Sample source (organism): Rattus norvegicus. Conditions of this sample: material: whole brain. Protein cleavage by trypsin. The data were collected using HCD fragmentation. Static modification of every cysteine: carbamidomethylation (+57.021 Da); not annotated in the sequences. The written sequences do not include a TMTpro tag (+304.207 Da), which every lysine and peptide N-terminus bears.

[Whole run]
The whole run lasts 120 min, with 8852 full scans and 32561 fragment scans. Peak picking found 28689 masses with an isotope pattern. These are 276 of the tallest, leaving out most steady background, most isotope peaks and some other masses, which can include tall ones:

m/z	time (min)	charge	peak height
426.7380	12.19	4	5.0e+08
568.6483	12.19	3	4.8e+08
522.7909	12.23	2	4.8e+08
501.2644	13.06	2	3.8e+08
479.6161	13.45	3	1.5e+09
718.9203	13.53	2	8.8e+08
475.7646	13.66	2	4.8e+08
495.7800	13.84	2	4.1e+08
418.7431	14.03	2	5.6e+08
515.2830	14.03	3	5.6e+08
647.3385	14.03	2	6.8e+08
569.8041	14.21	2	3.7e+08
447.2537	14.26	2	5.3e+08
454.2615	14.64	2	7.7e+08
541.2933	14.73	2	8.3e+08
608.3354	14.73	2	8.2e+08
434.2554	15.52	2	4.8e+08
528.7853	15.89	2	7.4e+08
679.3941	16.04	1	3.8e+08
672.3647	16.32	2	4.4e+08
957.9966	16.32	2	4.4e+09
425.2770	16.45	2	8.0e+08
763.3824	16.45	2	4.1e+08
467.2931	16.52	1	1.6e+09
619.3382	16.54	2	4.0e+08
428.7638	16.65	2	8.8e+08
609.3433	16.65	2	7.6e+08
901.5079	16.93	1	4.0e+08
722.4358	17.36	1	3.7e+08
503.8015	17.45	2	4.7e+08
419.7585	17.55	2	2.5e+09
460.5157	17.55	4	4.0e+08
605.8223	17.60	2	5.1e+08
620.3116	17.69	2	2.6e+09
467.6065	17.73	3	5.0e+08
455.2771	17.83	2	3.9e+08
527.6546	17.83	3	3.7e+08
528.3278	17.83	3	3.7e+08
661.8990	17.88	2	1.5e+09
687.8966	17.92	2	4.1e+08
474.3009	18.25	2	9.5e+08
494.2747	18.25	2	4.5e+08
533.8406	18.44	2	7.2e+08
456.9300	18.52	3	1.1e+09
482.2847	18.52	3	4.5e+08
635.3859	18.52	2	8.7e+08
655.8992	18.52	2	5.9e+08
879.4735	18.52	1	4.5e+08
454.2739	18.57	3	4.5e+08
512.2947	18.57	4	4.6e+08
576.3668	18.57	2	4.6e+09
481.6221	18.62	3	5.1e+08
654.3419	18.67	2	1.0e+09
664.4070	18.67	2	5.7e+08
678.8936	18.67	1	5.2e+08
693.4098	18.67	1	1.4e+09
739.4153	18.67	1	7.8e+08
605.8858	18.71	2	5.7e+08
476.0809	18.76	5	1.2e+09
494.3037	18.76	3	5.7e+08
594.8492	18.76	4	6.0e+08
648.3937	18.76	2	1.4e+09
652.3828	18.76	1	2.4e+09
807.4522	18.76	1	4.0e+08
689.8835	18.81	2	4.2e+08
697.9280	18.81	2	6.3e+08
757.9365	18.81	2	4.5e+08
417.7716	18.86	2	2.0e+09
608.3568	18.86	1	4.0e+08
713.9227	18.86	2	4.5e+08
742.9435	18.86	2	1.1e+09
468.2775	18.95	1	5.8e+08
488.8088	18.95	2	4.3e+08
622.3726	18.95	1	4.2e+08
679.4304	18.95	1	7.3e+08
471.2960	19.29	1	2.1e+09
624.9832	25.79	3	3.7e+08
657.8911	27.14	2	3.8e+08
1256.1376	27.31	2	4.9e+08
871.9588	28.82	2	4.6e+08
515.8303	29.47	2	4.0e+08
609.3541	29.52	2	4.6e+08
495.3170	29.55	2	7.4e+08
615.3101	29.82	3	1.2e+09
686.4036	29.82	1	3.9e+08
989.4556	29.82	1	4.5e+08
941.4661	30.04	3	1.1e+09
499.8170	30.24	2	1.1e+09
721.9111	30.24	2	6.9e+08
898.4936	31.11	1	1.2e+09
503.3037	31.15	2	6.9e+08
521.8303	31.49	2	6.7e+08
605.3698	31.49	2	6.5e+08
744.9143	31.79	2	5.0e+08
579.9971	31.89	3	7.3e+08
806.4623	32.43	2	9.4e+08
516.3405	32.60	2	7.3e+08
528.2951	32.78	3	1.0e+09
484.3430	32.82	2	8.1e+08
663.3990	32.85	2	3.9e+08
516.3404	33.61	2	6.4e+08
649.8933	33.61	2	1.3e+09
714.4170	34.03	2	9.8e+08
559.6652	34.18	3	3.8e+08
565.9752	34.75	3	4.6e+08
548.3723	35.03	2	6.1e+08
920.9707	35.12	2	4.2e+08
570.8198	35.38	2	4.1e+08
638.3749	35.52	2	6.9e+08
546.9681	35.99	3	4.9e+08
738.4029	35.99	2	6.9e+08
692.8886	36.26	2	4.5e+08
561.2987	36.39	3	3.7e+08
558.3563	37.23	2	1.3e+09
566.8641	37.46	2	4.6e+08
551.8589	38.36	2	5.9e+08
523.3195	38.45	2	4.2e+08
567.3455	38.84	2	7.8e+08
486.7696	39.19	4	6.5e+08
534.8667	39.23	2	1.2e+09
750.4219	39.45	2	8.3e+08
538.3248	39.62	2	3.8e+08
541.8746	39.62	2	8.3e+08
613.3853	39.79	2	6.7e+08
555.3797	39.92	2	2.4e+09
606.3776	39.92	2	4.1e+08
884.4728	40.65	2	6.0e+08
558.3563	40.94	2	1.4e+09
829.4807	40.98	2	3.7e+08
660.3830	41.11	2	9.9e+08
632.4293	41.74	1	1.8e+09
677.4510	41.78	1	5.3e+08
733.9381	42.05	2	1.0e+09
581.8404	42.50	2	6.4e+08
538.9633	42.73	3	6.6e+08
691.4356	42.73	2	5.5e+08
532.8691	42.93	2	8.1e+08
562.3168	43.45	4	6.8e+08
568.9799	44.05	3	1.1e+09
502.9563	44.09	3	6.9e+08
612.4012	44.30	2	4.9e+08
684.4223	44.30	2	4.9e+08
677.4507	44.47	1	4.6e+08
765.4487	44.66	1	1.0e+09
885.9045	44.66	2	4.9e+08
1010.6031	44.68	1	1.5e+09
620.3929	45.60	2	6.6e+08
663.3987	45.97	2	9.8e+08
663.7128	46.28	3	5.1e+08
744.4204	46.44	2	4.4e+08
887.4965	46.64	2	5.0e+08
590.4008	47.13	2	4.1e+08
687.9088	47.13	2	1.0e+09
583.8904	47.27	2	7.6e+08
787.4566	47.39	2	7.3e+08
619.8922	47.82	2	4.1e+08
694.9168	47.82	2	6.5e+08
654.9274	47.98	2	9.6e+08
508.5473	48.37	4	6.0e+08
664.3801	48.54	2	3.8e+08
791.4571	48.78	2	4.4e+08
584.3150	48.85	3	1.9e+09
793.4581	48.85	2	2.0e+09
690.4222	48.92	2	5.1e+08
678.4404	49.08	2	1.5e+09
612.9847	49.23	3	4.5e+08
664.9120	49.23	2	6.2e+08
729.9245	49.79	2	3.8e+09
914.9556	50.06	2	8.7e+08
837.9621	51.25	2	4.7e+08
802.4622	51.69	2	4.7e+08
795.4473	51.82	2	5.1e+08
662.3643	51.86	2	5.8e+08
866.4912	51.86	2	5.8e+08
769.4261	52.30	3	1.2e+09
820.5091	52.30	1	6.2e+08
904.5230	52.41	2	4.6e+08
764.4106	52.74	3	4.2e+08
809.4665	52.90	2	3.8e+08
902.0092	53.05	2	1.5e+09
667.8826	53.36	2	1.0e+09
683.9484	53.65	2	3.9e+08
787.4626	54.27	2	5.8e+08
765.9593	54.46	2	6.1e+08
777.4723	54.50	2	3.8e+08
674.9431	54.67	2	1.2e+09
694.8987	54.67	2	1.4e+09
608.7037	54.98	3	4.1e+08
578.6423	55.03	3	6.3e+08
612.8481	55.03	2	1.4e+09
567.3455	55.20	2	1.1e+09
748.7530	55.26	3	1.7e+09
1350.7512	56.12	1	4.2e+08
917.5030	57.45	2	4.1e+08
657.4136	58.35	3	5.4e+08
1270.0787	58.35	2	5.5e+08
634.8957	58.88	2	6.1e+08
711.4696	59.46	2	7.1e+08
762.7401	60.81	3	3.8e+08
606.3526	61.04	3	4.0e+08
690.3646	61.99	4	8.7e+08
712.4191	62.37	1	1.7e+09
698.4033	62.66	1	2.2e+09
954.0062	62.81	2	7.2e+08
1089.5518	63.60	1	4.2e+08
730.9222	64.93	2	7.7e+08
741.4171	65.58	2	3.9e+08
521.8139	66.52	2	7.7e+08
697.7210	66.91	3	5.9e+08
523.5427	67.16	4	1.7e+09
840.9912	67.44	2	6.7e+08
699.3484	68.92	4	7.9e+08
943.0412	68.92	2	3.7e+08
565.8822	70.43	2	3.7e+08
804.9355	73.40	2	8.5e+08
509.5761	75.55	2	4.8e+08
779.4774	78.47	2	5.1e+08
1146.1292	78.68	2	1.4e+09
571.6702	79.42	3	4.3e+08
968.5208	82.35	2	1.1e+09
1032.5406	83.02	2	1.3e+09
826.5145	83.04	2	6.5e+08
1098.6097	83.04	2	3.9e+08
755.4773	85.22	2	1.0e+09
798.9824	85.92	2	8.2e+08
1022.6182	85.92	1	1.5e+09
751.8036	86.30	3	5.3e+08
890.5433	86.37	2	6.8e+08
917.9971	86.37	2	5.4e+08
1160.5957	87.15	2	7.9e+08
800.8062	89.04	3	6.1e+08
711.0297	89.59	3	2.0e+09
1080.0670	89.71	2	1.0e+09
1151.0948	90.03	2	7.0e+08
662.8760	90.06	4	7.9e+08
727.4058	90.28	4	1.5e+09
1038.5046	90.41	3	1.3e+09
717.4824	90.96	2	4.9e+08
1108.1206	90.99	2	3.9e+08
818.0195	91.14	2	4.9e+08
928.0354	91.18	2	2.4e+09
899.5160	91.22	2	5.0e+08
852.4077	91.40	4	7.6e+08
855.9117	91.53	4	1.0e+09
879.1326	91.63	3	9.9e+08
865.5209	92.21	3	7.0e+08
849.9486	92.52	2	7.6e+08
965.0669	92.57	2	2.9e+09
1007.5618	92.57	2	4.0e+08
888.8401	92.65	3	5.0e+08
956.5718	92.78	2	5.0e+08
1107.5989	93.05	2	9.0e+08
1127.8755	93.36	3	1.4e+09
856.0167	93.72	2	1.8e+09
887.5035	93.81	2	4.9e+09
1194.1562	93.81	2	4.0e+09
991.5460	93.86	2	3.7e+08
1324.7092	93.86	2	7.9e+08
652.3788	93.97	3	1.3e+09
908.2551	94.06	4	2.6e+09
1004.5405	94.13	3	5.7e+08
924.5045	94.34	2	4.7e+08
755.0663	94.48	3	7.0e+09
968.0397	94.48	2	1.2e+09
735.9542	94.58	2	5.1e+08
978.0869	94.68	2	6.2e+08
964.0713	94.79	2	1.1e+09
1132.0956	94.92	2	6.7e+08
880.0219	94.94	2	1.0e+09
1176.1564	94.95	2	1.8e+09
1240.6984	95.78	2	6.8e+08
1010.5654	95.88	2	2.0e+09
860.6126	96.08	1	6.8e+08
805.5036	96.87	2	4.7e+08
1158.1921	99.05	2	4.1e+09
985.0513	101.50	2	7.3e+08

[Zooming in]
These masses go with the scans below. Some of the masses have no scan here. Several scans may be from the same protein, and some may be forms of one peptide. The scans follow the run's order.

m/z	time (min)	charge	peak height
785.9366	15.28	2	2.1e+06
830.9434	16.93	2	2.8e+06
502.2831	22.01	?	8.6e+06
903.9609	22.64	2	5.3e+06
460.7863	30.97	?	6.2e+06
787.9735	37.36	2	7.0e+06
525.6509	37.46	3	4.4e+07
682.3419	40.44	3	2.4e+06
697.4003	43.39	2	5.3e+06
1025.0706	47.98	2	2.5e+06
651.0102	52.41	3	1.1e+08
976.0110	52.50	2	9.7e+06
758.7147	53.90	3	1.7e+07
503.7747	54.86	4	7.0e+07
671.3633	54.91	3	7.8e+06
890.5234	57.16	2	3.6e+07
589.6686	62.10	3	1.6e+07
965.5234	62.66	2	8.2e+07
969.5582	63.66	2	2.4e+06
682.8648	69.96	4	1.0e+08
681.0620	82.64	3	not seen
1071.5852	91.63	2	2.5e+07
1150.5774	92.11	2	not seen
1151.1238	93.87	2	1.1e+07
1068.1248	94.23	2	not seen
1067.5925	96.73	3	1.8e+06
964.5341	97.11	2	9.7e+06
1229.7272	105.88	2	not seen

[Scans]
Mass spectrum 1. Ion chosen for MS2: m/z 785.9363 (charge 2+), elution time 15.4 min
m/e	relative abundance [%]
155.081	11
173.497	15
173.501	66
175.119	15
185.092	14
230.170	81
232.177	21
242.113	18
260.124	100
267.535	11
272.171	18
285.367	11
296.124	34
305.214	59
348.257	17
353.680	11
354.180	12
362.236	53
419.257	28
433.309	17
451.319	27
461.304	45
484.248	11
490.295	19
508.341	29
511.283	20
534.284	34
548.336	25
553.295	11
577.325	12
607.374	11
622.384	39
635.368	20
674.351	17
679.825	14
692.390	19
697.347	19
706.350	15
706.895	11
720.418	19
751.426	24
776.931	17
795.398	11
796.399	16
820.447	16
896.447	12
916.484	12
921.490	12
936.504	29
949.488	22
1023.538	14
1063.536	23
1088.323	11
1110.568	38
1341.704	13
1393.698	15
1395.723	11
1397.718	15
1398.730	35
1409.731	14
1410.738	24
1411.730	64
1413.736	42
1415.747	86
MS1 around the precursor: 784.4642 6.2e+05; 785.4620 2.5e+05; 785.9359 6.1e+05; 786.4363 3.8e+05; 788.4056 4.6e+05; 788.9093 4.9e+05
Peptide candidates:
1) GVSSGQENGK [99%]
From: Cell adhesion molecule 4 (Cadm4, Q1WIM1)
Explained peaks:
* 305.214 = whole tag
* 362.236 = b1
* 433.309 = a2
* 451.319 = y1
* 461.304 = b2
* 508.341 = y2
* 548.336 = b3
* 607.374 = a4
* 622.384 = y3
* 635.368 = b4
* 692.390 = b5
* 751.426 = y4
* 776.931 = precursor-H2O++
* 820.447 = b6
* 921.490 = a7
* 936.504 = y6
* 949.488 = b7
* 1023.538 = y7
* 1063.536 = b8
* 1110.568 = y8

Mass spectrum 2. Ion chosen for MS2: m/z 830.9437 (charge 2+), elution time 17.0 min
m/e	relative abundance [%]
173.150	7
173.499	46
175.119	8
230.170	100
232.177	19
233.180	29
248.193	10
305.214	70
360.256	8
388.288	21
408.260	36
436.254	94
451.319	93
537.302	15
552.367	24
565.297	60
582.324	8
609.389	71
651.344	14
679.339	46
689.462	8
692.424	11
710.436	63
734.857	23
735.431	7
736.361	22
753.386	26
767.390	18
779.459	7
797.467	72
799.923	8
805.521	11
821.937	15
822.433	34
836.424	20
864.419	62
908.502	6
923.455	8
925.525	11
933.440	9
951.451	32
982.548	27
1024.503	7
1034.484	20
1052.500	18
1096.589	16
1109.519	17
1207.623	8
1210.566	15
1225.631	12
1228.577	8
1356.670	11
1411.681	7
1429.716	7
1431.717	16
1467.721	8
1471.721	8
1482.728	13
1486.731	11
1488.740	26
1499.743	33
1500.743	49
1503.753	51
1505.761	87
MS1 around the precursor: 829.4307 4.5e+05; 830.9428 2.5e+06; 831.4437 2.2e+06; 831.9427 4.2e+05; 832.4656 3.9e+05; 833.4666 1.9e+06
Peptide candidates:
1) MENGQSTGTK [99%]
From: Poly(U)-binding-splicing factor PUF60 (Puf60, Q9WV25)
Explained peaks:
* 305.214 = whole tag
* 408.260 = a1
* 436.254 = b1
* 451.319 = y1
* 537.302 = a2
* 552.367 = y2
* 565.297 = b2
* 609.389 = y3
* 651.344 = a3
* 679.339 = b3
* 692.424 = y4-H2O
* 710.436 = y4
* 736.361 = b4
* 779.459 = y5-H2O
* 797.467 = y5
* 821.937 = precursor-H2O++
* 822.433 = precursor-NH3++
* 836.424 = a5
* 864.419 = b5
* 908.502 = y6-NH3
* 923.455 = a6
* 925.525 = y6
* 933.440 = b6-H2O
* 951.451 = b6
* 982.548 = y7
* 1024.503 = a7
* 1034.484 = b7-H2O
* 1052.500 = b7
* 1096.589 = y8
* 1109.519 = b8
* 1207.623 = y9-H2O
* 1210.566 = b9
* 1225.631 = y9

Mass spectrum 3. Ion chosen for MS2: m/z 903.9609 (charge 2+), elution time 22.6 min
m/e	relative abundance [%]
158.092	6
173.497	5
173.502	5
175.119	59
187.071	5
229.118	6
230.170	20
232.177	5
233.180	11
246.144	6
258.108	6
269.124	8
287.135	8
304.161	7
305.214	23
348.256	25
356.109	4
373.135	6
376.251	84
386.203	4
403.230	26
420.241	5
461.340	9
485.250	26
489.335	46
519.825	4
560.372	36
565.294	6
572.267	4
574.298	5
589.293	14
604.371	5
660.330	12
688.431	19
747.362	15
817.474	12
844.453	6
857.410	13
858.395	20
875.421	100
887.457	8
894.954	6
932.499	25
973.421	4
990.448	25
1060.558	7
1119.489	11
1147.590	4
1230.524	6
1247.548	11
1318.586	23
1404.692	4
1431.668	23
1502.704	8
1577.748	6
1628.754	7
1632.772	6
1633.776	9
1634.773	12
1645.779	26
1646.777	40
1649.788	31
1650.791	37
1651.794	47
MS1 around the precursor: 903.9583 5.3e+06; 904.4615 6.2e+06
Peptide candidates:
1) ALAQEDQSAGEVER [99%]
From: Spectrin beta chain, non-erythrocytic 2 (Sptbn2, Q9QWN8)
Explained peaks:
* 158.092 = y1-NH3
* 175.119 = y1
* 187.071 = int(GE)
* 229.118 = int(EV)
* 258.108 = int(QE)
* 287.135 = y2-NH3
* 304.161 = y2
* 305.214 = whole tag
* 348.256 = a1
* 373.135 = int(QED)
* 376.251 = b1
* 386.203 = y3-NH3
* 403.230 = y3
* 461.340 = a2
* 489.335 = b2
* 560.372 = b3
* 572.267 = y5-NH3
* 589.293 = y5
* 660.330 = y6
* 688.431 = b4
* 747.362 = y7
* 817.474 = b5
* 857.410 = y8-H2O
* 858.395 = y8-NH3
* 875.421 = y8
* 894.954 = precursor-H2O++
* 932.499 = b6
* 973.421 = y9-NH3
* 990.448 = y9
* 1060.558 = b7
* 1119.489 = y10
* 1147.590 = b8
* 1230.524 = y11-NH3
* 1247.548 = y11
* 1318.586 = y12
* 1404.692 = b11
* 1431.668 = y13

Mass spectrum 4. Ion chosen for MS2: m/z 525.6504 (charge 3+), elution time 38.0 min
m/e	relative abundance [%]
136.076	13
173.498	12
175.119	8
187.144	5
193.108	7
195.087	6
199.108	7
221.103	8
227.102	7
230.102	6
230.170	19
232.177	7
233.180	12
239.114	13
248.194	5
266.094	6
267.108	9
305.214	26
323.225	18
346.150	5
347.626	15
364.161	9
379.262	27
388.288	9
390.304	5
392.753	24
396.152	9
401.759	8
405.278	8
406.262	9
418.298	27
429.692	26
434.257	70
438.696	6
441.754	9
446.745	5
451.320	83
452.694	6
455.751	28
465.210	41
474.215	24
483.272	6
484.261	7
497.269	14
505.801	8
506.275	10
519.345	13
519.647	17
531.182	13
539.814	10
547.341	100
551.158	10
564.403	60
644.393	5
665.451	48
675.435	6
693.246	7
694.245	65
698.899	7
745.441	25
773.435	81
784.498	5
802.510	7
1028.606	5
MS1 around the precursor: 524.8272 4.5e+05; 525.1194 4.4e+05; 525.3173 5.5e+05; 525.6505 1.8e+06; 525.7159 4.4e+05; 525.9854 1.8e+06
Peptide candidates:
1) ELPEHTLK [99%]
From: Vitamin D-binding protein (Gc, P04276)
Explained peaks:
* 199.108 = int(PE-CO)
* 221.103 = int(HT-H2O)
* 227.102 = int(PE)
* 239.114 = int(HT)
* 267.108 = int(EH)
* 305.214 = whole tag
* 346.150 = int(PEH-H2O)
* 364.161 = int(PEH)
* 392.753 = y4-H2O++
* 401.759 = y4++
* 406.262 = a1
* 434.257 = b1
* 446.745 = b5-H2O++
* 451.320 = y1
* 455.751 = b5++
* 465.210 = int(PEHT)
* 497.269 = b6-H2O++
* 505.801 = y6-H2O++
* 506.275 = b6++
* 519.345 = a2
* 519.647 = precursor-H2O+++
* 547.341 = b2
* 564.403 = y2
* 644.393 = b3
* 665.451 = y3
* 745.441 = a4
* 773.435 = b4
* 784.498 = y4-H2O
* 802.510 = y4
* 1028.606 = y6

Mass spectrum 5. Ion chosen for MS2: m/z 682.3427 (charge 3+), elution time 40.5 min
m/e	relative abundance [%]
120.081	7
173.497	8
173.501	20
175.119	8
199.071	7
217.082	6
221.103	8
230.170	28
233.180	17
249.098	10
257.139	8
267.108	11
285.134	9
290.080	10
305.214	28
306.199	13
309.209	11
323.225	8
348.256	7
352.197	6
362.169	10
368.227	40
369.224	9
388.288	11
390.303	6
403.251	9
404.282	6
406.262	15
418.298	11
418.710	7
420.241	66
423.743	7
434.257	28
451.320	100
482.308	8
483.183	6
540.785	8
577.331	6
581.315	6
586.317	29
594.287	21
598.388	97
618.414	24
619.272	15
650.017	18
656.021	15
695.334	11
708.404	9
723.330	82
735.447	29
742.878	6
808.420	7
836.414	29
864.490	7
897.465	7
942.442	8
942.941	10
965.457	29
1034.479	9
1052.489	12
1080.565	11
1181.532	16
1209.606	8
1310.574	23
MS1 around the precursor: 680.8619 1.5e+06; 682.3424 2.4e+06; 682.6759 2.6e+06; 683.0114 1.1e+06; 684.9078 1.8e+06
Peptide candidates:
1) ECEIESEEHFK [99%]
From: Coiled-coil domain-containing protein 39 (Ccdc39, D3Z8K2)
Explained peaks:
* 120.081 = Imm-F
* 199.071 = int(ES-H2O)
* 217.082 = int(ES)
* 249.098 = int(EH-H2O)
* 257.139 = int(HF-CO)
* 267.108 = int(EH)
* 285.134 = int(HF)
* 290.080 = int(CE)
* 305.214 = whole tag
* 368.227 = y3++
* 406.262 = a1
* 423.743 = y4-H2O++
* 434.257 = b1
* 451.320 = y1
* 483.183 = int(SEEH)
* 540.785 = y6++
* 594.287 = b2
* 598.388 = y2
* 695.334 = a3
* 723.330 = b3
* 735.447 = y3
* 808.420 = a4
* 836.414 = b4
* 864.490 = y4
* 965.457 = b5
* 1034.479 = b6-H2O
* 1052.489 = b6
* 1080.565 = y6
* 1181.532 = b7
* 1209.606 = y7
* 1310.574 = b8

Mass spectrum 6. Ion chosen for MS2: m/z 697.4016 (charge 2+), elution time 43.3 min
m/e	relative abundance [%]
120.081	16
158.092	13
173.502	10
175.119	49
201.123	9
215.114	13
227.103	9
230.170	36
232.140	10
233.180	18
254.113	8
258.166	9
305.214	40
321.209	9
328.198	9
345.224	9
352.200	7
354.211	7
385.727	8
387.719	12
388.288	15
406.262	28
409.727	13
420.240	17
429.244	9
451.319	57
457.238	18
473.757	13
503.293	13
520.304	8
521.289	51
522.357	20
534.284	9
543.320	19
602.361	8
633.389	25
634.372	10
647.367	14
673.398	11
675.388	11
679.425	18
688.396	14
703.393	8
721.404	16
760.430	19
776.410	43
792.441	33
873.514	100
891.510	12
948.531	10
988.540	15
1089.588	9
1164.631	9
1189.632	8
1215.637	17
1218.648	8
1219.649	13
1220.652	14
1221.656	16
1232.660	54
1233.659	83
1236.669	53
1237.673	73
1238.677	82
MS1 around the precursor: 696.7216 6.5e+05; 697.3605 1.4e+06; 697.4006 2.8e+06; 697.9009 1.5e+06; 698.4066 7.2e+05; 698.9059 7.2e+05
Peptide candidates:
1) TDISAVGTIGR [99%]
From: PH domain leucine-rich repeat protein phosphatase 1 (Phlpp1, Q9WTR8)
Explained peaks:
* 158.092 = y1-NH3
* 175.119 = y1
* 215.114 = y2-NH3
* 232.140 = y2
* 305.214 = whole tag
* 328.198 = y3-NH3
* 345.224 = y3
* 406.262 = b1
* 429.244 = y4-NH3
* 503.293 = y5
* 521.289 = b2
* 602.361 = y6
* 634.372 = b3
* 673.398 = y7
* 688.396 = precursor-H2O++
* 703.393 = b4-H2O
* 721.404 = b4
* 760.430 = y8
* 792.441 = b5
* 873.514 = y9
* 891.510 = b6
* 948.531 = b7
* 988.540 = y10

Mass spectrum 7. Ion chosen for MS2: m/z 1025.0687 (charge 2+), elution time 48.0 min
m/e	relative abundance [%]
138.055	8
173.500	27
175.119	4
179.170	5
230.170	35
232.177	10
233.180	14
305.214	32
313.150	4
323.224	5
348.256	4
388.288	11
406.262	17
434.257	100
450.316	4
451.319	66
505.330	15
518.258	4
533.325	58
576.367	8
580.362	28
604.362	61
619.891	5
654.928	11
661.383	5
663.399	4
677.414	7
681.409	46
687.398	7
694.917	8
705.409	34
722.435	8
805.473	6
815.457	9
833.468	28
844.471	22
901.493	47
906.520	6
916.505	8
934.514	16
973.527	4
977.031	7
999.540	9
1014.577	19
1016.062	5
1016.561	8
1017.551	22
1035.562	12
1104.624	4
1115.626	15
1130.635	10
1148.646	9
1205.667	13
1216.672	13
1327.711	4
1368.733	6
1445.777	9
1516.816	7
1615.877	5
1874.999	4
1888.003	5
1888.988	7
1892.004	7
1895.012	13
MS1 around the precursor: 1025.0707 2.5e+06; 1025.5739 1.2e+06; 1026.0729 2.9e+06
Peptide candidates:
1) EVATQTTLGYTEK [99%]
From: KN motif and ankyrin repeat domains 3 (Kank3, F7FCJ4)
Explained peaks:
* 305.214 = whole tag
* 406.262 = a1
* 434.257 = b1
* 451.319 = y1
* 505.330 = a2
* 533.325 = b2
* 576.367 = a3
* 580.362 = y2
* 604.362 = b3
* 663.399 = y3-H2O
* 677.414 = a4
* 681.409 = y3
* 687.398 = b4-H2O
* 705.409 = b4
* 805.473 = a5
* 815.457 = b5-H2O
* 833.468 = b5
* 844.471 = y4
* 901.493 = y5
* 906.520 = a6
* 916.505 = b6-H2O
* 934.514 = b6
* 1014.577 = y6
* 1016.062 = precursor-H2O++
* 1016.561 = precursor-NH3++
* 1017.551 = b7-H2O
* 1035.562 = b7
* 1115.626 = y7
* 1130.635 = b8-H2O
* 1148.646 = b8
* 1205.667 = b9
* 1216.672 = y8
* 1327.711 = y9-NH3
* 1368.733 = b10
* 1445.777 = y10
* 1516.816 = y11
* 1615.877 = y12

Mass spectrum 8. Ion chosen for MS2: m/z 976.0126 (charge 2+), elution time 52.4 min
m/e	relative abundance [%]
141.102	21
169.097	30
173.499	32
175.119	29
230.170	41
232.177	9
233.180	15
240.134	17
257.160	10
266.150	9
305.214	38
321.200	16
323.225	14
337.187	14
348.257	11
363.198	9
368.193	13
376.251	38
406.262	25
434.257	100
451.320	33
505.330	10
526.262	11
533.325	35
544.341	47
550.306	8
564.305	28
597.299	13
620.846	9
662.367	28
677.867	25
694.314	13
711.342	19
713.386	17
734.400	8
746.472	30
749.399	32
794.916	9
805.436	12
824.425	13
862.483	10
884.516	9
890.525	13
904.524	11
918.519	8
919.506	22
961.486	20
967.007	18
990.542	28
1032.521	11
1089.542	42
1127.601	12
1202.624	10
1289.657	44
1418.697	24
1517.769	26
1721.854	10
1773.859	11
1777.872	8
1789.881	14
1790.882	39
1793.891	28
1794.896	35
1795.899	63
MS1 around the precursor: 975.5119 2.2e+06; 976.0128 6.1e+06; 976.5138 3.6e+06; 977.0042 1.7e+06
Peptide candidates:
1) EVESIGAHLNAYSTR [99%]
From: Cytochrome b-c1 complex subunit 1, mitochondrial (Uqcrc1, Q68FY0)
Explained peaks:
* 175.119 = y1
* 305.214 = whole tag
* 363.198 = y3
* 406.262 = a1
* 434.257 = b1
* 505.330 = a2
* 526.262 = y4
* 533.325 = b2
* 564.305 = b8++
* 597.299 = y5
* 620.846 = b9++
* 662.367 = b3
* 677.867 = b10++
* 694.314 = y6-NH3
* 711.342 = y6
* 713.386 = b11++
* 749.399 = b4
* 794.916 = b12++
* 824.425 = y7
* 862.483 = b5
* 919.506 = b6
* 961.486 = y8
* 967.007 = precursor-H2O++
* 990.542 = b7
* 1032.521 = y9
* 1089.542 = y10
* 1127.601 = b8
* 1202.624 = y11
* 1289.657 = y12
* 1418.697 = y13
* 1517.769 = y14

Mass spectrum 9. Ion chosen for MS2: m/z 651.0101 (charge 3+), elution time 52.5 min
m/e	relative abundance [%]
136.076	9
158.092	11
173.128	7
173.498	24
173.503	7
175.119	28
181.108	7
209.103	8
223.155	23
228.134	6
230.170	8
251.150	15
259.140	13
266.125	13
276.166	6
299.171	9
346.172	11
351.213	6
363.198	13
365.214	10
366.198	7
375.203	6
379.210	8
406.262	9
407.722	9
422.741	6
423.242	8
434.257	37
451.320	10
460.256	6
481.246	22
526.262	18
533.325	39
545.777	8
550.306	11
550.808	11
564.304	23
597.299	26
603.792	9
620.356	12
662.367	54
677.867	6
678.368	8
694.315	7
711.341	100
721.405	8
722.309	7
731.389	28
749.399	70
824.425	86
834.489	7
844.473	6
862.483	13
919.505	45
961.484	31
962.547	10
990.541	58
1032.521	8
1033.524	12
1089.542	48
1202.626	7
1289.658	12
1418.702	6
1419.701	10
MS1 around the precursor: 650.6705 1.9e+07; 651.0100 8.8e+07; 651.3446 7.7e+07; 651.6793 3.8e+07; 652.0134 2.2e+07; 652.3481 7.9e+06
The same neutral mass as scan 8, in a different charge state and at about the same time. Shared peaks include that scan's y6, y7, y8, y9, y10, y11, y12 and y13.
Peptide candidates:
1) EVESIGAHLNAYSTR [99%]
From: Cytochrome b-c1 complex subunit 1, mitochondrial (Uqcrc1, Q68FY0)
Explained peaks:
* 136.076 = Imm-Y
* 158.092 = y1-NH3
* 175.119 = y1
* 181.108 = int(AH-CO)
* 209.103 = int(AH)
* 223.155 = int(HL-CO)
* 228.134 = int(LN)
* 251.150 = int(HL)
* 259.140 = y2-NH3
* 266.125 = int(GAH)
* 276.166 = y2
* 299.171 = int(LNA)
* 346.172 = y3-NH3
* 363.198 = y3
* 379.210 = int(IGAH)
* 406.262 = a1
* 434.257 = b1
* 481.246 = y8++
* 526.262 = y4
* 533.325 = b2
* 564.304 = b8++
* 597.299 = y5
* 662.367 = b3
* 677.867 = b10++
* 678.368 = b10++ iso1
* 694.315 = y6-NH3
* 711.341 = y6
* 721.405 = a4
* 731.389 = b4-H2O
* 749.399 = b4
* 824.425 = y7
* 834.489 = a5
* 844.473 = b5-H2O
* 862.483 = b5
* 919.505 = b6
* 961.484 = y8
* 962.547 = a7
* 990.541 = b7
* 1032.521 = y9
* 1089.542 = y10
* 1202.626 = y11
* 1289.658 = y12
* 1418.702 = y13

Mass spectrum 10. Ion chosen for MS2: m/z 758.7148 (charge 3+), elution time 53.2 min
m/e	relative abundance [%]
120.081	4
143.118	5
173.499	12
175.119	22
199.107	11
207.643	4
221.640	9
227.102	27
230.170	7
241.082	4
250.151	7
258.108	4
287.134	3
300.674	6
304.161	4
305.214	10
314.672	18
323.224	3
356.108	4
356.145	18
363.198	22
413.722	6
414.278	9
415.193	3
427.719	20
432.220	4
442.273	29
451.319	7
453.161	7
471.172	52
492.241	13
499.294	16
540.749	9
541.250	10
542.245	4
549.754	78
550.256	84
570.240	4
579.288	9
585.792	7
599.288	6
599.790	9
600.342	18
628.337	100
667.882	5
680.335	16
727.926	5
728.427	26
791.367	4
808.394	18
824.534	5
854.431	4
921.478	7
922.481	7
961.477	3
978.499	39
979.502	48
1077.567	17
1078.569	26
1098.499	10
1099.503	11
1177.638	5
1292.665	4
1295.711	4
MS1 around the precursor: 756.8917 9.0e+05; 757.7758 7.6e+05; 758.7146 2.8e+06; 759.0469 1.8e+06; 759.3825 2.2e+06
Peptide candidates:
1) HGEPEEDVVGLQTFQER [99%]
From: Nuclear pore complex protein Nup155 (Nup155, P37199)
Explained peaks:
* 120.081 = Imm-F
* 175.119 = y1
* 199.107 = int(EP-CO)
* 221.640 = b1++
* 227.102 = int(EP)
* 250.151 = b2++
* 258.108 = int(QE)
* 287.134 = y2-NH3
* 304.161 = y2
* 305.214 = whole tag
* 314.672 = b3++
* 356.145 = int(EPE)
* 363.198 = b4++
* 414.278 = a1
* 415.193 = y3-NH3
* 427.719 = b5++
* 432.220 = y3
* 442.273 = b1
* 471.172 = int(PEED)
* 492.241 = b6++
* 499.294 = b2
* 540.749 = b7-H2O++
* 541.250 = b7-H2O++ iso1
* 549.754 = b7++
* 550.256 = b7++ iso1
* 570.240 = int(PEEDV)
* 579.288 = y4
* 599.288 = b8++
* 599.790 = b8++ iso1
* 600.342 = a3
* 628.337 = b3
* 680.335 = y5
* 791.367 = y6-NH3
* 808.394 = y6
* 854.431 = b5
* 921.478 = y7
* 922.481 = y7 iso1
* 961.477 = y8-NH3
* 978.499 = y8
* 979.502 = y8 iso1
* 1077.567 = y9
* 1098.499 = b7
* 1099.503 = b7 iso1

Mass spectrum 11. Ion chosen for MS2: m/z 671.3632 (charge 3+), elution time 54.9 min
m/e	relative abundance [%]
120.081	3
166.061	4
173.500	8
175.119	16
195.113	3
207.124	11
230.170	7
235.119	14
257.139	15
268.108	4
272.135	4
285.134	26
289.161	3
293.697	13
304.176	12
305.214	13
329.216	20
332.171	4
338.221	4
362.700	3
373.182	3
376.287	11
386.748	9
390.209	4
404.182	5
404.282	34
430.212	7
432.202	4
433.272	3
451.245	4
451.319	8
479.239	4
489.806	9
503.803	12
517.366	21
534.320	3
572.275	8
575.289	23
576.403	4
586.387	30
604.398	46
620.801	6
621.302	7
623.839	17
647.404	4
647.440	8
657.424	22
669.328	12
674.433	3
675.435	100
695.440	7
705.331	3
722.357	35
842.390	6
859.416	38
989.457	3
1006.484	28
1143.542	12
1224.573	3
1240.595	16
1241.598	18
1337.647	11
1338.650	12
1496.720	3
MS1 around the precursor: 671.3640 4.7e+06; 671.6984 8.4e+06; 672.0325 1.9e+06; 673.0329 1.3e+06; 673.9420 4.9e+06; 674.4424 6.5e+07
Peptide candidates:
1) VLSAPPHFHFGQTNR [99%]
From: Elongation factor 1-gamma (Eef1g, Q68FR6)
Explained peaks:
* 120.081 = Imm-F
* 175.119 = y1
* 195.113 = int(PP)
* 207.124 = int(PH-CO)
* 235.119 = int(PH)
* 257.139 = int(HF-CO)
* 272.135 = y2-NH3
* 285.134 = int(HF)
* 289.161 = y2
* 305.214 = whole tag
* 332.171 = int(PPH)
* 373.182 = y3-NH3
* 376.287 = a1
* 390.209 = y3
* 404.282 = b1
* 430.212 = y7++
* 432.202 = int(FHF)
* 479.239 = int(PPHF)
* 503.803 = b7++
* 517.366 = b2
* 572.275 = y9++
* 575.289 = y5
* 576.403 = a3
* 586.387 = b3-H2O
* 604.398 = b3
* 620.801 = y10++
* 621.302 = y10++ iso1
* 647.440 = a4
* 657.424 = b4-H2O
* 669.328 = y11++
* 675.435 = b4
* 705.331 = y6-NH3
* 722.357 = y6
* 842.390 = y7-NH3
* 859.416 = y7
* 989.457 = y8-NH3
* 1006.484 = y8
* 1143.542 = y9
* 1240.595 = y10
* 1241.598 = y10 iso1
* 1337.647 = y11
* 1338.650 = y11 iso1

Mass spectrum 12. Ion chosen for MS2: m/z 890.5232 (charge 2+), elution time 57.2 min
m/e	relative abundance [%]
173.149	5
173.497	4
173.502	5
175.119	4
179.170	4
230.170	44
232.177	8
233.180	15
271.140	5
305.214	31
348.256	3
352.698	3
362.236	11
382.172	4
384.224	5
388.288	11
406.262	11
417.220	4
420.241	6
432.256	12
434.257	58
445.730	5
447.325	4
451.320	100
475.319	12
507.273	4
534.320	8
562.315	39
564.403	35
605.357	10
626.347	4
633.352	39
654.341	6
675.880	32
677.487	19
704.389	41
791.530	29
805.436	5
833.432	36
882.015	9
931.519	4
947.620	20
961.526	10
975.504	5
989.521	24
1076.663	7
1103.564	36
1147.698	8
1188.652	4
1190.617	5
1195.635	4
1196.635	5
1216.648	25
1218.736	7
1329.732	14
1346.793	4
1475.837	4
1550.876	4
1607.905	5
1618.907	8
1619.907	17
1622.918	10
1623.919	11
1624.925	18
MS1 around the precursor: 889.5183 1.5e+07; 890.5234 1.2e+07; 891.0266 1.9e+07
Peptide candidates:
1) EQAAEGVNLIK [99%]
From: Mitochondrial ribosomal protein S22 (Mrps22, Q0D2L2)
Explained peaks:
* 271.140 = int(QAA)
* 305.214 = whole tag
* 384.224 = int(GVNL)
* 406.262 = a1
* 434.257 = b1
* 451.320 = y1
* 534.320 = a2
* 562.315 = b2
* 564.403 = y2
* 605.357 = a3
* 633.352 = b3
* 677.487 = y3
* 704.389 = b4
* 791.530 = y4
* 805.436 = a5
* 833.432 = b5
* 882.015 = precursor-NH3++
* 947.620 = y6
* 961.526 = a7
* 989.521 = b7
* 1076.663 = y7
* 1103.564 = b8
* 1147.698 = y8
* 1188.652 = a9
* 1216.648 = b9
* 1218.736 = y9
* 1329.732 = b10
* 1346.793 = y10

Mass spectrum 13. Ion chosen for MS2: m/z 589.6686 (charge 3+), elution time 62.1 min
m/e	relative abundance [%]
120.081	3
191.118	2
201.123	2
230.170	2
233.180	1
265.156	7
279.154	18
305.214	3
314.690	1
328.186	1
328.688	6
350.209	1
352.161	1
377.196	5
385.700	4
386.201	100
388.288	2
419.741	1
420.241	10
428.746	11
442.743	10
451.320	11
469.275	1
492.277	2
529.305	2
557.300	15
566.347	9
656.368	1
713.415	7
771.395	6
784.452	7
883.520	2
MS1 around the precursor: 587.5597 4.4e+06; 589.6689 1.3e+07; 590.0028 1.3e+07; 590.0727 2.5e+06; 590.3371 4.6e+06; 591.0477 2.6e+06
Peptide candidates:
1) DHVDIVAFDK [99%]
From: DENN domain containing 4B (Dennd4b, F1LTT7)
Explained peaks:
* 120.081 = Imm-F
* 279.154 = b2++
* 305.214 = whole tag
* 328.186 = int(VDI)
* 328.688 = b3++
* 352.161 = int(HVD)
* 377.196 = b4-H2O++
* 386.201 = b4++
* 420.241 = b1
* 442.743 = b5++
* 451.320 = y1
* 492.277 = b6++
* 529.305 = a2
* 557.300 = b2
* 566.347 = y2
* 656.368 = b3
* 713.415 = y3
* 771.395 = b4
* 784.452 = y4
* 883.520 = y5

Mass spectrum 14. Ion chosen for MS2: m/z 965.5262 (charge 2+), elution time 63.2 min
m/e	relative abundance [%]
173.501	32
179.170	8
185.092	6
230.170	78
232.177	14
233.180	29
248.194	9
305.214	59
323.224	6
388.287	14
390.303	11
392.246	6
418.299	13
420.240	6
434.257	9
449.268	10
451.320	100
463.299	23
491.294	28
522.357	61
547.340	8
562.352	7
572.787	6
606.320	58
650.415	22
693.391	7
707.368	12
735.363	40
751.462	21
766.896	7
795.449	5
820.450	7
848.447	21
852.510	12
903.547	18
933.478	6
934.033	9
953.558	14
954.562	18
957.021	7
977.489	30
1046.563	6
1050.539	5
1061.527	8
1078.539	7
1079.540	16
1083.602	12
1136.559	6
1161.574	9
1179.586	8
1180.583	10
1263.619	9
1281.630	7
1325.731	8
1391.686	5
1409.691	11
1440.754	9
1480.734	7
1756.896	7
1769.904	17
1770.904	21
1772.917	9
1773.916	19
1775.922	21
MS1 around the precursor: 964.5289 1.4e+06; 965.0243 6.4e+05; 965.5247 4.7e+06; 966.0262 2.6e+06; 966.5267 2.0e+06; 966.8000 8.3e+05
Peptide candidates:
1) WDELETTTQAK [99%]
From: Spectrin beta chain, non-erythrocytic 2 (Sptbn2, Q9QWN8)
Explained peaks:
* 305.214 = whole tag
* 451.320 = y1
* 463.299 = a1
* 491.294 = b1
* 522.357 = y2
* 606.320 = b2
* 650.415 = y3
* 707.368 = a3
* 735.363 = b3
* 751.462 = y4
* 820.450 = a4
* 848.447 = b4
* 852.510 = y5
* 953.558 = y6
* 977.489 = b5
* 1050.539 = a6
* 1078.539 = b6
* 1161.574 = b7-H2O
* 1179.586 = b7
* 1180.583 = b7 iso1

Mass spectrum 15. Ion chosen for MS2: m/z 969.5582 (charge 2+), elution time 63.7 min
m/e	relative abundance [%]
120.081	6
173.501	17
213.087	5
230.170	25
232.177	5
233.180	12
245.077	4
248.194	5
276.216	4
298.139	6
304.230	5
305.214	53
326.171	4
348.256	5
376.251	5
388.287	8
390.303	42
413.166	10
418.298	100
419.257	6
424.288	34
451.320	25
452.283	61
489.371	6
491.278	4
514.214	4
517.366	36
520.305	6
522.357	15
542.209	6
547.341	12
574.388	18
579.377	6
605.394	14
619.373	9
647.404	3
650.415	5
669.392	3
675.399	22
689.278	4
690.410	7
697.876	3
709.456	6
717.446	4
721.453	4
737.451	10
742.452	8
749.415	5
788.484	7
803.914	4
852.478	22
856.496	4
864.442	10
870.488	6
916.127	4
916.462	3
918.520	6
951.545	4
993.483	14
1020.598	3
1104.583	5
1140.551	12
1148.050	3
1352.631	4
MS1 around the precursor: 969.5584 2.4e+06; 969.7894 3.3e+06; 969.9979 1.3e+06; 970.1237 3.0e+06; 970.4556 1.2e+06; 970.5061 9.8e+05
Peptide candidates:
1) NTVALDADIAAQK [90%]
From: Very low-density lipoprotein receptor (Vldlr, P98166)
Explained peaks:
* 305.214 = whole tag
* 419.257 = b1
* 451.320 = y1
* 520.305 = b2
* 579.377 = y2
* 619.373 = b3
* 650.415 = y3
* 690.410 = b4
* 721.453 = y4
* 918.520 = b6
* 1020.598 = y7
* 1104.583 = b8

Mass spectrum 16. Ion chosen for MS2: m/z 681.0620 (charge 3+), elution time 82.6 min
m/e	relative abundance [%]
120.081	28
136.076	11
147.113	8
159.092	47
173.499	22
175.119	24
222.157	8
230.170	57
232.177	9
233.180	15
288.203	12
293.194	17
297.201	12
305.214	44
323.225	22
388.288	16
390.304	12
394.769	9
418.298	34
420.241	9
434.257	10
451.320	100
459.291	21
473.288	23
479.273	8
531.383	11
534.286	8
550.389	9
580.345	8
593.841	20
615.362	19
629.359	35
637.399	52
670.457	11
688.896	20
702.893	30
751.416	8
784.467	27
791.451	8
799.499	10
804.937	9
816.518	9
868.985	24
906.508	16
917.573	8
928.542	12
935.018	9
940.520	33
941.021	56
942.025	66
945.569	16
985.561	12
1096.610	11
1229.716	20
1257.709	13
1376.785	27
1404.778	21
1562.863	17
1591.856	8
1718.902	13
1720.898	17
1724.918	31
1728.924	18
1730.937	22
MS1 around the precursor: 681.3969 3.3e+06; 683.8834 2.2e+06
Peptide candidates:
1) ILREEGPSAFWK [99%]
From: Electrogenic aspartate/glutamate antiporter SLC25A12, mitochondrial (Slc25a12, F1LX07)
Explained peaks:
* 120.081 = Imm-F
* 159.092 = Imm-W
* 305.214 = whole tag
* 390.304 = a1
* 418.298 = b1
* 451.320 = y1
* 473.288 = b5++
* 531.383 = b2
* 593.841 = b8++
* 629.359 = b9++
* 637.399 = y2
* 670.457 = b3-NH3
* 702.893 = b10++
* 784.467 = y3
* 799.499 = b4-NH3
* 816.518 = b4
* 917.573 = a5
* 928.542 = b5-NH3
* 945.569 = b5
* 985.561 = b6-NH3
* 1096.610 = y7
* 1229.716 = a9
* 1257.709 = b9
* 1376.785 = a10
* 1404.778 = b10

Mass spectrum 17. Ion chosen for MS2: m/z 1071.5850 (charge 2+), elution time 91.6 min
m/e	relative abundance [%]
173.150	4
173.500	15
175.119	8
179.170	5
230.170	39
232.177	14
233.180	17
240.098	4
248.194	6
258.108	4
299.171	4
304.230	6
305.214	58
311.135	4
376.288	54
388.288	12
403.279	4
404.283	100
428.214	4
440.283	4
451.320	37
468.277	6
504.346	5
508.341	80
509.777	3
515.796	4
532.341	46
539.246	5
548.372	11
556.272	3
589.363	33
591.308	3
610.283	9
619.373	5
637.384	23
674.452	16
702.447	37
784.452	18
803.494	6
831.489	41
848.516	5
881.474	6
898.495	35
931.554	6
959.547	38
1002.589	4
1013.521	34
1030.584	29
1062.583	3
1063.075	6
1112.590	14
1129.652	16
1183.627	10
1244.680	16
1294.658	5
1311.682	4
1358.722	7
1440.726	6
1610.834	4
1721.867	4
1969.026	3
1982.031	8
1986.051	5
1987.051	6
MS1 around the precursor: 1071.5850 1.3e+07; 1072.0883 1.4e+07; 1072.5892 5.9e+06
Peptide candidates:
1) VQGLEQAVDNFEGK [99%]
From: BAG family molecular chaperone regulator 3 (Bag3, A6IA08)
Explained peaks:
* 240.098 = int(EQ-H2O)
* 258.108 = int(EQ)
* 299.171 = int(QGL)
* 305.214 = whole tag
* 376.288 = a1
* 404.283 = b1
* 428.214 = int(QGLE)
* 451.320 = y1
* 504.346 = a2
* 508.341 = y2
* 532.341 = b2
* 589.363 = b3
* 619.373 = y3-H2O
* 637.384 = y3
* 674.452 = a4
* 702.447 = b4
* 784.452 = y4
* 803.494 = a5
* 831.489 = b5
* 881.474 = y5-NH3
* 898.495 = y5
* 931.554 = a6
* 959.547 = b6
* 1002.589 = a7
* 1013.521 = y6
* 1030.584 = b7
* 1062.583 = precursor-H2O++
* 1063.075 = precursor-NH3++
* 1112.590 = y7
* 1129.652 = b8
* 1183.627 = y8
* 1244.680 = b9
* 1294.658 = y9-NH3
* 1311.682 = y9
* 1358.722 = b10
* 1440.726 = y10
* 1610.834 = y12
* 1721.867 = y13-NH3

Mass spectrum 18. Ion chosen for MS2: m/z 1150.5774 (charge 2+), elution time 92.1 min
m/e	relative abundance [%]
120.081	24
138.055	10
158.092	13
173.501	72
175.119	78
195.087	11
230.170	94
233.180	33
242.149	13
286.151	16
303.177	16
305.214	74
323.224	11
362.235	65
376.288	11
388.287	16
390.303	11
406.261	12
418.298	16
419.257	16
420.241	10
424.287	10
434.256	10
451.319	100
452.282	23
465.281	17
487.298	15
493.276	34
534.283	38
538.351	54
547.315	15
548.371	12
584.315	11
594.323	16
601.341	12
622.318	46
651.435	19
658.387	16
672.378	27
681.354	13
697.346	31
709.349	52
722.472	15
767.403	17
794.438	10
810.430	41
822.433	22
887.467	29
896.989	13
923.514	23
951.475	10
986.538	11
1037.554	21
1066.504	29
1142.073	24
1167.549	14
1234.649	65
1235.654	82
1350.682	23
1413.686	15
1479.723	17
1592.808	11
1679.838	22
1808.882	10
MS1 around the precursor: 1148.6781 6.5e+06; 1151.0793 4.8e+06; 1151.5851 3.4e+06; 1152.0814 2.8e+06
Peptide candidates:
1) GMESLEDTFVSQANALQR [99%]
From: RNA helicase (Dhx57, A0A0G2JZH9)
Explained peaks:
* 120.081 = Imm-F
* 158.092 = y1-NH3
* 175.119 = y1
* 286.151 = y2-NH3
* 303.177 = y2
* 305.214 = whole tag
* 362.235 = b1
* 465.281 = a2
* 487.298 = y4
* 493.276 = b2
* 584.315 = y5-NH3
* 594.323 = a3
* 601.341 = y5
* 622.318 = b3
* 672.378 = y6
* 681.354 = a4
* 709.349 = b4
* 794.438 = a5
* 822.433 = b5
* 887.467 = y8
* 951.475 = b6
* 986.538 = y9
* 1066.504 = b7
* 1142.073 = precursor-NH3++
* 1167.549 = b8
* 1234.649 = y11
* 1235.654 = y11 iso1
* 1413.686 = b10

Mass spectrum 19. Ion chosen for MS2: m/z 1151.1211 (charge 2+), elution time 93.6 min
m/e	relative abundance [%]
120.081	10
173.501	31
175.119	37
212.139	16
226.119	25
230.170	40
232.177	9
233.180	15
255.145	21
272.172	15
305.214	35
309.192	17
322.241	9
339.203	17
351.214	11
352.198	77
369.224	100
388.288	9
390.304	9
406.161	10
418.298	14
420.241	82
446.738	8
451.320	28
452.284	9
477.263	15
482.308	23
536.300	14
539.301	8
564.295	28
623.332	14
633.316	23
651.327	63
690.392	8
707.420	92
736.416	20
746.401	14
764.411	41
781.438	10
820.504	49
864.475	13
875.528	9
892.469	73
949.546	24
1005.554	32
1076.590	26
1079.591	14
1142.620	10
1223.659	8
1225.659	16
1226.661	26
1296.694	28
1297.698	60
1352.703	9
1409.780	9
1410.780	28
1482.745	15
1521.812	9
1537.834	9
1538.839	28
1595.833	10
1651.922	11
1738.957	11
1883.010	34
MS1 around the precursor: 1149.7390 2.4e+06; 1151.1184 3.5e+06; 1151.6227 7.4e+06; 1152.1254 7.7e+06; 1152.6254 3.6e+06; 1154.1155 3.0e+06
Peptide candidates:
1) DGSSIQIAFEEIPQLPPR [99%]
From: C2CD2-like (C2cd2l, F7EUW3)
Explained peaks:
* 120.081 = Imm-F
* 175.119 = y1
* 226.119 = int(PQ)
* 255.145 = y2-NH3
* 272.172 = y2
* 305.214 = whole tag
* 339.203 = int(IPQ)
* 351.214 = y3-H2O
* 352.198 = y3-NH3
* 369.224 = y3
* 406.161 = int(FEE)
* 420.241 = b1
* 452.284 = int(IPQL)
* 477.263 = b2
* 482.308 = y4
* 536.300 = a3
* 564.295 = b3
* 623.332 = a4
* 633.316 = b4-H2O
* 651.327 = b4
* 690.392 = y6-NH3
* 707.420 = y6
* 736.416 = a5
* 746.401 = b5-H2O
* 764.411 = b5
* 820.504 = y7
* 864.475 = a6
* 892.469 = b6
* 949.546 = y8
* 1005.554 = b7
* 1076.590 = b8
* 1142.620 = precursor-NH3++
* 1223.659 = b9
* 1225.659 = y10
* 1296.694 = y11
* 1352.703 = b10
* 1409.780 = y12
* 1537.834 = y13

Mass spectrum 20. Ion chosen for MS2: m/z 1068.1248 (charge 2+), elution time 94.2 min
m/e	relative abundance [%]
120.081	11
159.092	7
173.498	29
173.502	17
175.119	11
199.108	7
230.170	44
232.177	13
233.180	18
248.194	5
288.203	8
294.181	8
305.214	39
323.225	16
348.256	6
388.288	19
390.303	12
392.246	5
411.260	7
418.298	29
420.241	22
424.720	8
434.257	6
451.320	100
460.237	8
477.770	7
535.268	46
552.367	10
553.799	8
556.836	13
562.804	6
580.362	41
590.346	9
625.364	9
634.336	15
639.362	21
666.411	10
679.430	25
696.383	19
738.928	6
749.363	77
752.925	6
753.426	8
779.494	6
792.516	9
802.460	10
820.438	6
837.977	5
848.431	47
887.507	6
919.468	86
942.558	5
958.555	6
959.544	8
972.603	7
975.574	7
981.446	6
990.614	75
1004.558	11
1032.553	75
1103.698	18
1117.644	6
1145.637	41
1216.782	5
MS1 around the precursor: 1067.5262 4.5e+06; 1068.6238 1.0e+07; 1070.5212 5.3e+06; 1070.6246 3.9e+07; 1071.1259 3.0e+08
Peptide candidates:
1) DDVDVALLPTIVEK [99%]
From: PAX3 and PAX7 binding protein 1 (Paxbp1, D4A8C8)
Explained peaks:
* 199.108 = int(PT)
* 305.214 = whole tag
* 392.246 = a1
* 411.260 = int(PTIV)
* 420.241 = b1
* 451.320 = y1
* 535.268 = b2
* 580.362 = y2
* 634.336 = b3
* 679.430 = y3
* 749.363 = b4
* 792.516 = y4
* 820.438 = a5
* 848.431 = b5
* 919.468 = b6
* 972.603 = y6-H2O
* 990.614 = y6
* 1004.558 = a7
* 1032.553 = b7
* 1103.698 = y7
* 1117.644 = a8
* 1145.637 = b8
* 1216.782 = y8

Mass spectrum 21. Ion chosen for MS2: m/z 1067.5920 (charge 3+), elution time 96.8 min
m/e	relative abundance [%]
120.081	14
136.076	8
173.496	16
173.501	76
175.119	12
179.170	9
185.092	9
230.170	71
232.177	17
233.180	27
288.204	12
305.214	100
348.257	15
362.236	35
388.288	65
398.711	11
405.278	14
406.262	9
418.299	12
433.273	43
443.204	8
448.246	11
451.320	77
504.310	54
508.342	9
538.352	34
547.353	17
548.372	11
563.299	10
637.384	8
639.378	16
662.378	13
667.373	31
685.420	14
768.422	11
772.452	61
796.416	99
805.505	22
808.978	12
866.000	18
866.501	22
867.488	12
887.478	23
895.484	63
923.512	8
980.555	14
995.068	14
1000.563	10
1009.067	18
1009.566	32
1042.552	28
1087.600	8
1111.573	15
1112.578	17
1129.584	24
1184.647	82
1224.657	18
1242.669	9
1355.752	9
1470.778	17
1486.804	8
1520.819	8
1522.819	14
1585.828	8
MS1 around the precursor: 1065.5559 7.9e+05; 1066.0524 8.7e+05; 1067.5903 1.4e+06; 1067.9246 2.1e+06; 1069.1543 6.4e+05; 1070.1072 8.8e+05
Peptide candidates:
1) GAAYEVFSIIDNKPSIDSFSK [99%]
From: P-type phospholipid transporter (Abcb1a, A0A9K3Y745)
Explained peaks:
* 120.081 = Imm-F
* 136.076 = Imm-Y
* 185.092 = int(PS)
* 305.214 = whole tag
* 362.236 = b1
* 405.278 = a2
* 433.273 = b2
* 451.320 = y1
* 504.310 = b3
* 538.352 = y2
* 547.353 = int(NK)
* 639.378 = a4
* 662.378 = int(DNK)
* 667.373 = b4
* 685.420 = y3
* 768.422 = a5
* 772.452 = y4
* 796.416 = b5
* 808.978 = y9++
* 866.000 = y10++
* 866.501 = y10++ iso1
* 867.488 = a6
* 887.478 = y5
* 895.484 = b6
* 923.512 = y11++
* 1000.563 = y6
* 1009.067 = b13++
* 1009.566 = b13++ iso1
* 1042.552 = b7
* 1087.600 = y7
* 1111.573 = b8-H2O
* 1112.578 = b8-H2O iso1
* 1129.584 = b8
* 1184.647 = y8
* 1224.657 = b9-H2O
* 1242.669 = b9
* 1355.752 = b10
* 1470.778 = b11

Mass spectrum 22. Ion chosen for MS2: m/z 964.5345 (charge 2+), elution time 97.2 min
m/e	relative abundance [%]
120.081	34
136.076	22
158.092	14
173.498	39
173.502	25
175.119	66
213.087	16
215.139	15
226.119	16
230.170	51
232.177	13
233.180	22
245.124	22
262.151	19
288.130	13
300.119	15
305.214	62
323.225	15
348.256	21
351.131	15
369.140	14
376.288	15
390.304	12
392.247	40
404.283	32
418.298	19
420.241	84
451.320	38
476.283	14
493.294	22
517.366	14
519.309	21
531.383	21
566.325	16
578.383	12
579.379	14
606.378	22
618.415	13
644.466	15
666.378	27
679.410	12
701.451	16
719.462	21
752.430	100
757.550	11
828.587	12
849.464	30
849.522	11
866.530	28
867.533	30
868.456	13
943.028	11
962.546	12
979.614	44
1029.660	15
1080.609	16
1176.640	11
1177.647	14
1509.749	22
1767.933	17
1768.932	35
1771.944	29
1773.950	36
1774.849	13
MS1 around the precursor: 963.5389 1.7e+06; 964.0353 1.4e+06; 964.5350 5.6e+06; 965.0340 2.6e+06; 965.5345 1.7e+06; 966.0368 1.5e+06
Peptide candidates:
1) STLNELVDYITISR [99%]
From: Serine/threonine-protein phosphatase 2A 56 kDa regulatory subunit (Ppp2r5e, A0ABK0LBC2)
Explained peaks:
* 136.076 = Imm-Y
* 158.092 = y1-NH3
* 175.119 = y1
* 245.124 = y2-NH3
* 262.151 = y2
* 305.214 = whole tag
* 392.247 = b1
* 476.283 = y4
* 493.294 = b2
* 578.383 = a3
* 606.378 = b3
* 752.430 = y6
* 849.464 = b5
* 962.546 = b6
* 1176.640 = b8
* 1177.647 = b8 iso1

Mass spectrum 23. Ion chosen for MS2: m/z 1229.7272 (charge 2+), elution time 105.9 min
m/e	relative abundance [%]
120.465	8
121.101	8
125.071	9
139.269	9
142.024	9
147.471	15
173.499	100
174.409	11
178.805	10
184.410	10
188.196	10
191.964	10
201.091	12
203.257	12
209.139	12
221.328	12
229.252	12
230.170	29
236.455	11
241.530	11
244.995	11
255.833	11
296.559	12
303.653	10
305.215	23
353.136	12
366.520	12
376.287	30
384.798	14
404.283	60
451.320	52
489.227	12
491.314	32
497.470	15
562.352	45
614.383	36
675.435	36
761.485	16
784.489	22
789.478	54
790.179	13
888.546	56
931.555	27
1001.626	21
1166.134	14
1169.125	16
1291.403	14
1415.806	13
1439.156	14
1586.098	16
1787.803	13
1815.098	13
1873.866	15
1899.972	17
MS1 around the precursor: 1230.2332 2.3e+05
Peptide candidates:
1) VSALNVLQDLGLFGLYK [99%]
From: Electrogenic aspartate/glutamate antiporter SLC25A12, mitochondrial (Slc25a12, F1LX07)
Explained peaks:
* 305.215 = whole tag
* 376.287 = a1
* 404.283 = b1
* 451.320 = y1
* 491.314 = b2
* 562.352 = b3
* 614.383 = y2
* 675.435 = b4
* 761.485 = a5
* 784.489 = y4
* 789.478 = b5
* 888.546 = b6
* 931.555 = y5
* 1001.626 = b7

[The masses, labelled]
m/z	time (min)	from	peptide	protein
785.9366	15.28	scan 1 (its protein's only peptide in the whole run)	GVSSGQENGK	Cadm4 (rests on one peptide)
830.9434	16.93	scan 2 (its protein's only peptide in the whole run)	MENGQSTGTK	Puf60 (rests on one peptide)
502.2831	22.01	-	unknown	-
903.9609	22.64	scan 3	ALAQEDQSAGEVER	Sptbn2
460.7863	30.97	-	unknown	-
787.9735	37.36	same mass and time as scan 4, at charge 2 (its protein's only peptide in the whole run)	ELPEHTLK	Gc (rests on one peptide)
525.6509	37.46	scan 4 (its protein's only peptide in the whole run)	ELPEHTLK	Gc (rests on one peptide)
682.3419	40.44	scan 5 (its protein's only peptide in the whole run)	ECEIESEEHFK	Ccdc39 (rests on one peptide)
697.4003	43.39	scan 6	TDISAVGTIGR	Phlpp1
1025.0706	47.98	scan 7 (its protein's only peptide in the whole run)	EVATQTTLGYTEK	Kank3 (rests on one peptide)
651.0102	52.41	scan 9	EVESIGAHLNAYSTR	Uqcrc1
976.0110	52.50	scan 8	EVESIGAHLNAYSTR	Uqcrc1
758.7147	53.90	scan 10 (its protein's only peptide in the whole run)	HGEPEEDVVGLQTFQER	Nup155 (rests on one peptide)
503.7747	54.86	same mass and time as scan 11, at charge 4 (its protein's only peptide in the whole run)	VLSAPPHFHFGQTNR	Eef1g (rests on one peptide)
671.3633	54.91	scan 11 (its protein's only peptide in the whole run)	VLSAPPHFHFGQTNR	Eef1g (rests on one peptide)
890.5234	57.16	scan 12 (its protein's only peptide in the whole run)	EQAAEGVNLIK	Mrps22 (rests on one peptide)
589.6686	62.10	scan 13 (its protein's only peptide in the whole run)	DHVDIVAFDK	Dennd4b (rests on one peptide)
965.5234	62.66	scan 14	WDELETTTQAK	Sptbn2
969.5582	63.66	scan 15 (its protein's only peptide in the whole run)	NTVALDADIAAQK	Vldlr (rests on one peptide)
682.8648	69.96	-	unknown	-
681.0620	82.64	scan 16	ILREEGPSAFWK	Slc25a12
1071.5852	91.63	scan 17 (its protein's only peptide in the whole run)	VQGLEQAVDNFEGK	Bag3 (rests on one peptide)
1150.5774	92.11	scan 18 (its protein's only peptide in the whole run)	GMESLEDTFVSQANALQR	Dhx57 (rests on one peptide)
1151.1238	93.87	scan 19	DGSSIQIAFEEIPQLPPR	C2cd2l
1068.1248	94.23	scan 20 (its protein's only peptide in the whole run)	DDVDVALLPTIVEK	Paxbp1 (rests on one peptide)
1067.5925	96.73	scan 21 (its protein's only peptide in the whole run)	GAAYEVFSIIDNKPSIDSFSK	Abcb1a (rests on one peptide)
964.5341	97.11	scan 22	STLNELVDYITISR	Ppp2r5e
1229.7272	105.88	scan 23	VSALNVLQDLGLFGLYK	Slc25a12

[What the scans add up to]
- Scans 3 and 14: 2 peptides of Spectrin beta chain, non-erythrocytic 2 (Sptbn2, Q9QWN8). These scans cover residues 1365-1375 and 1448-1461 of its 2388 residues.
- Scans 16 and 23: 2 peptides of Electrogenic aspartate/glutamate antiporter SLC25A12, mitochondrial (Slc25a12, F1LX07). These scans cover residues 465-481 and 566-577 of its 676 residues.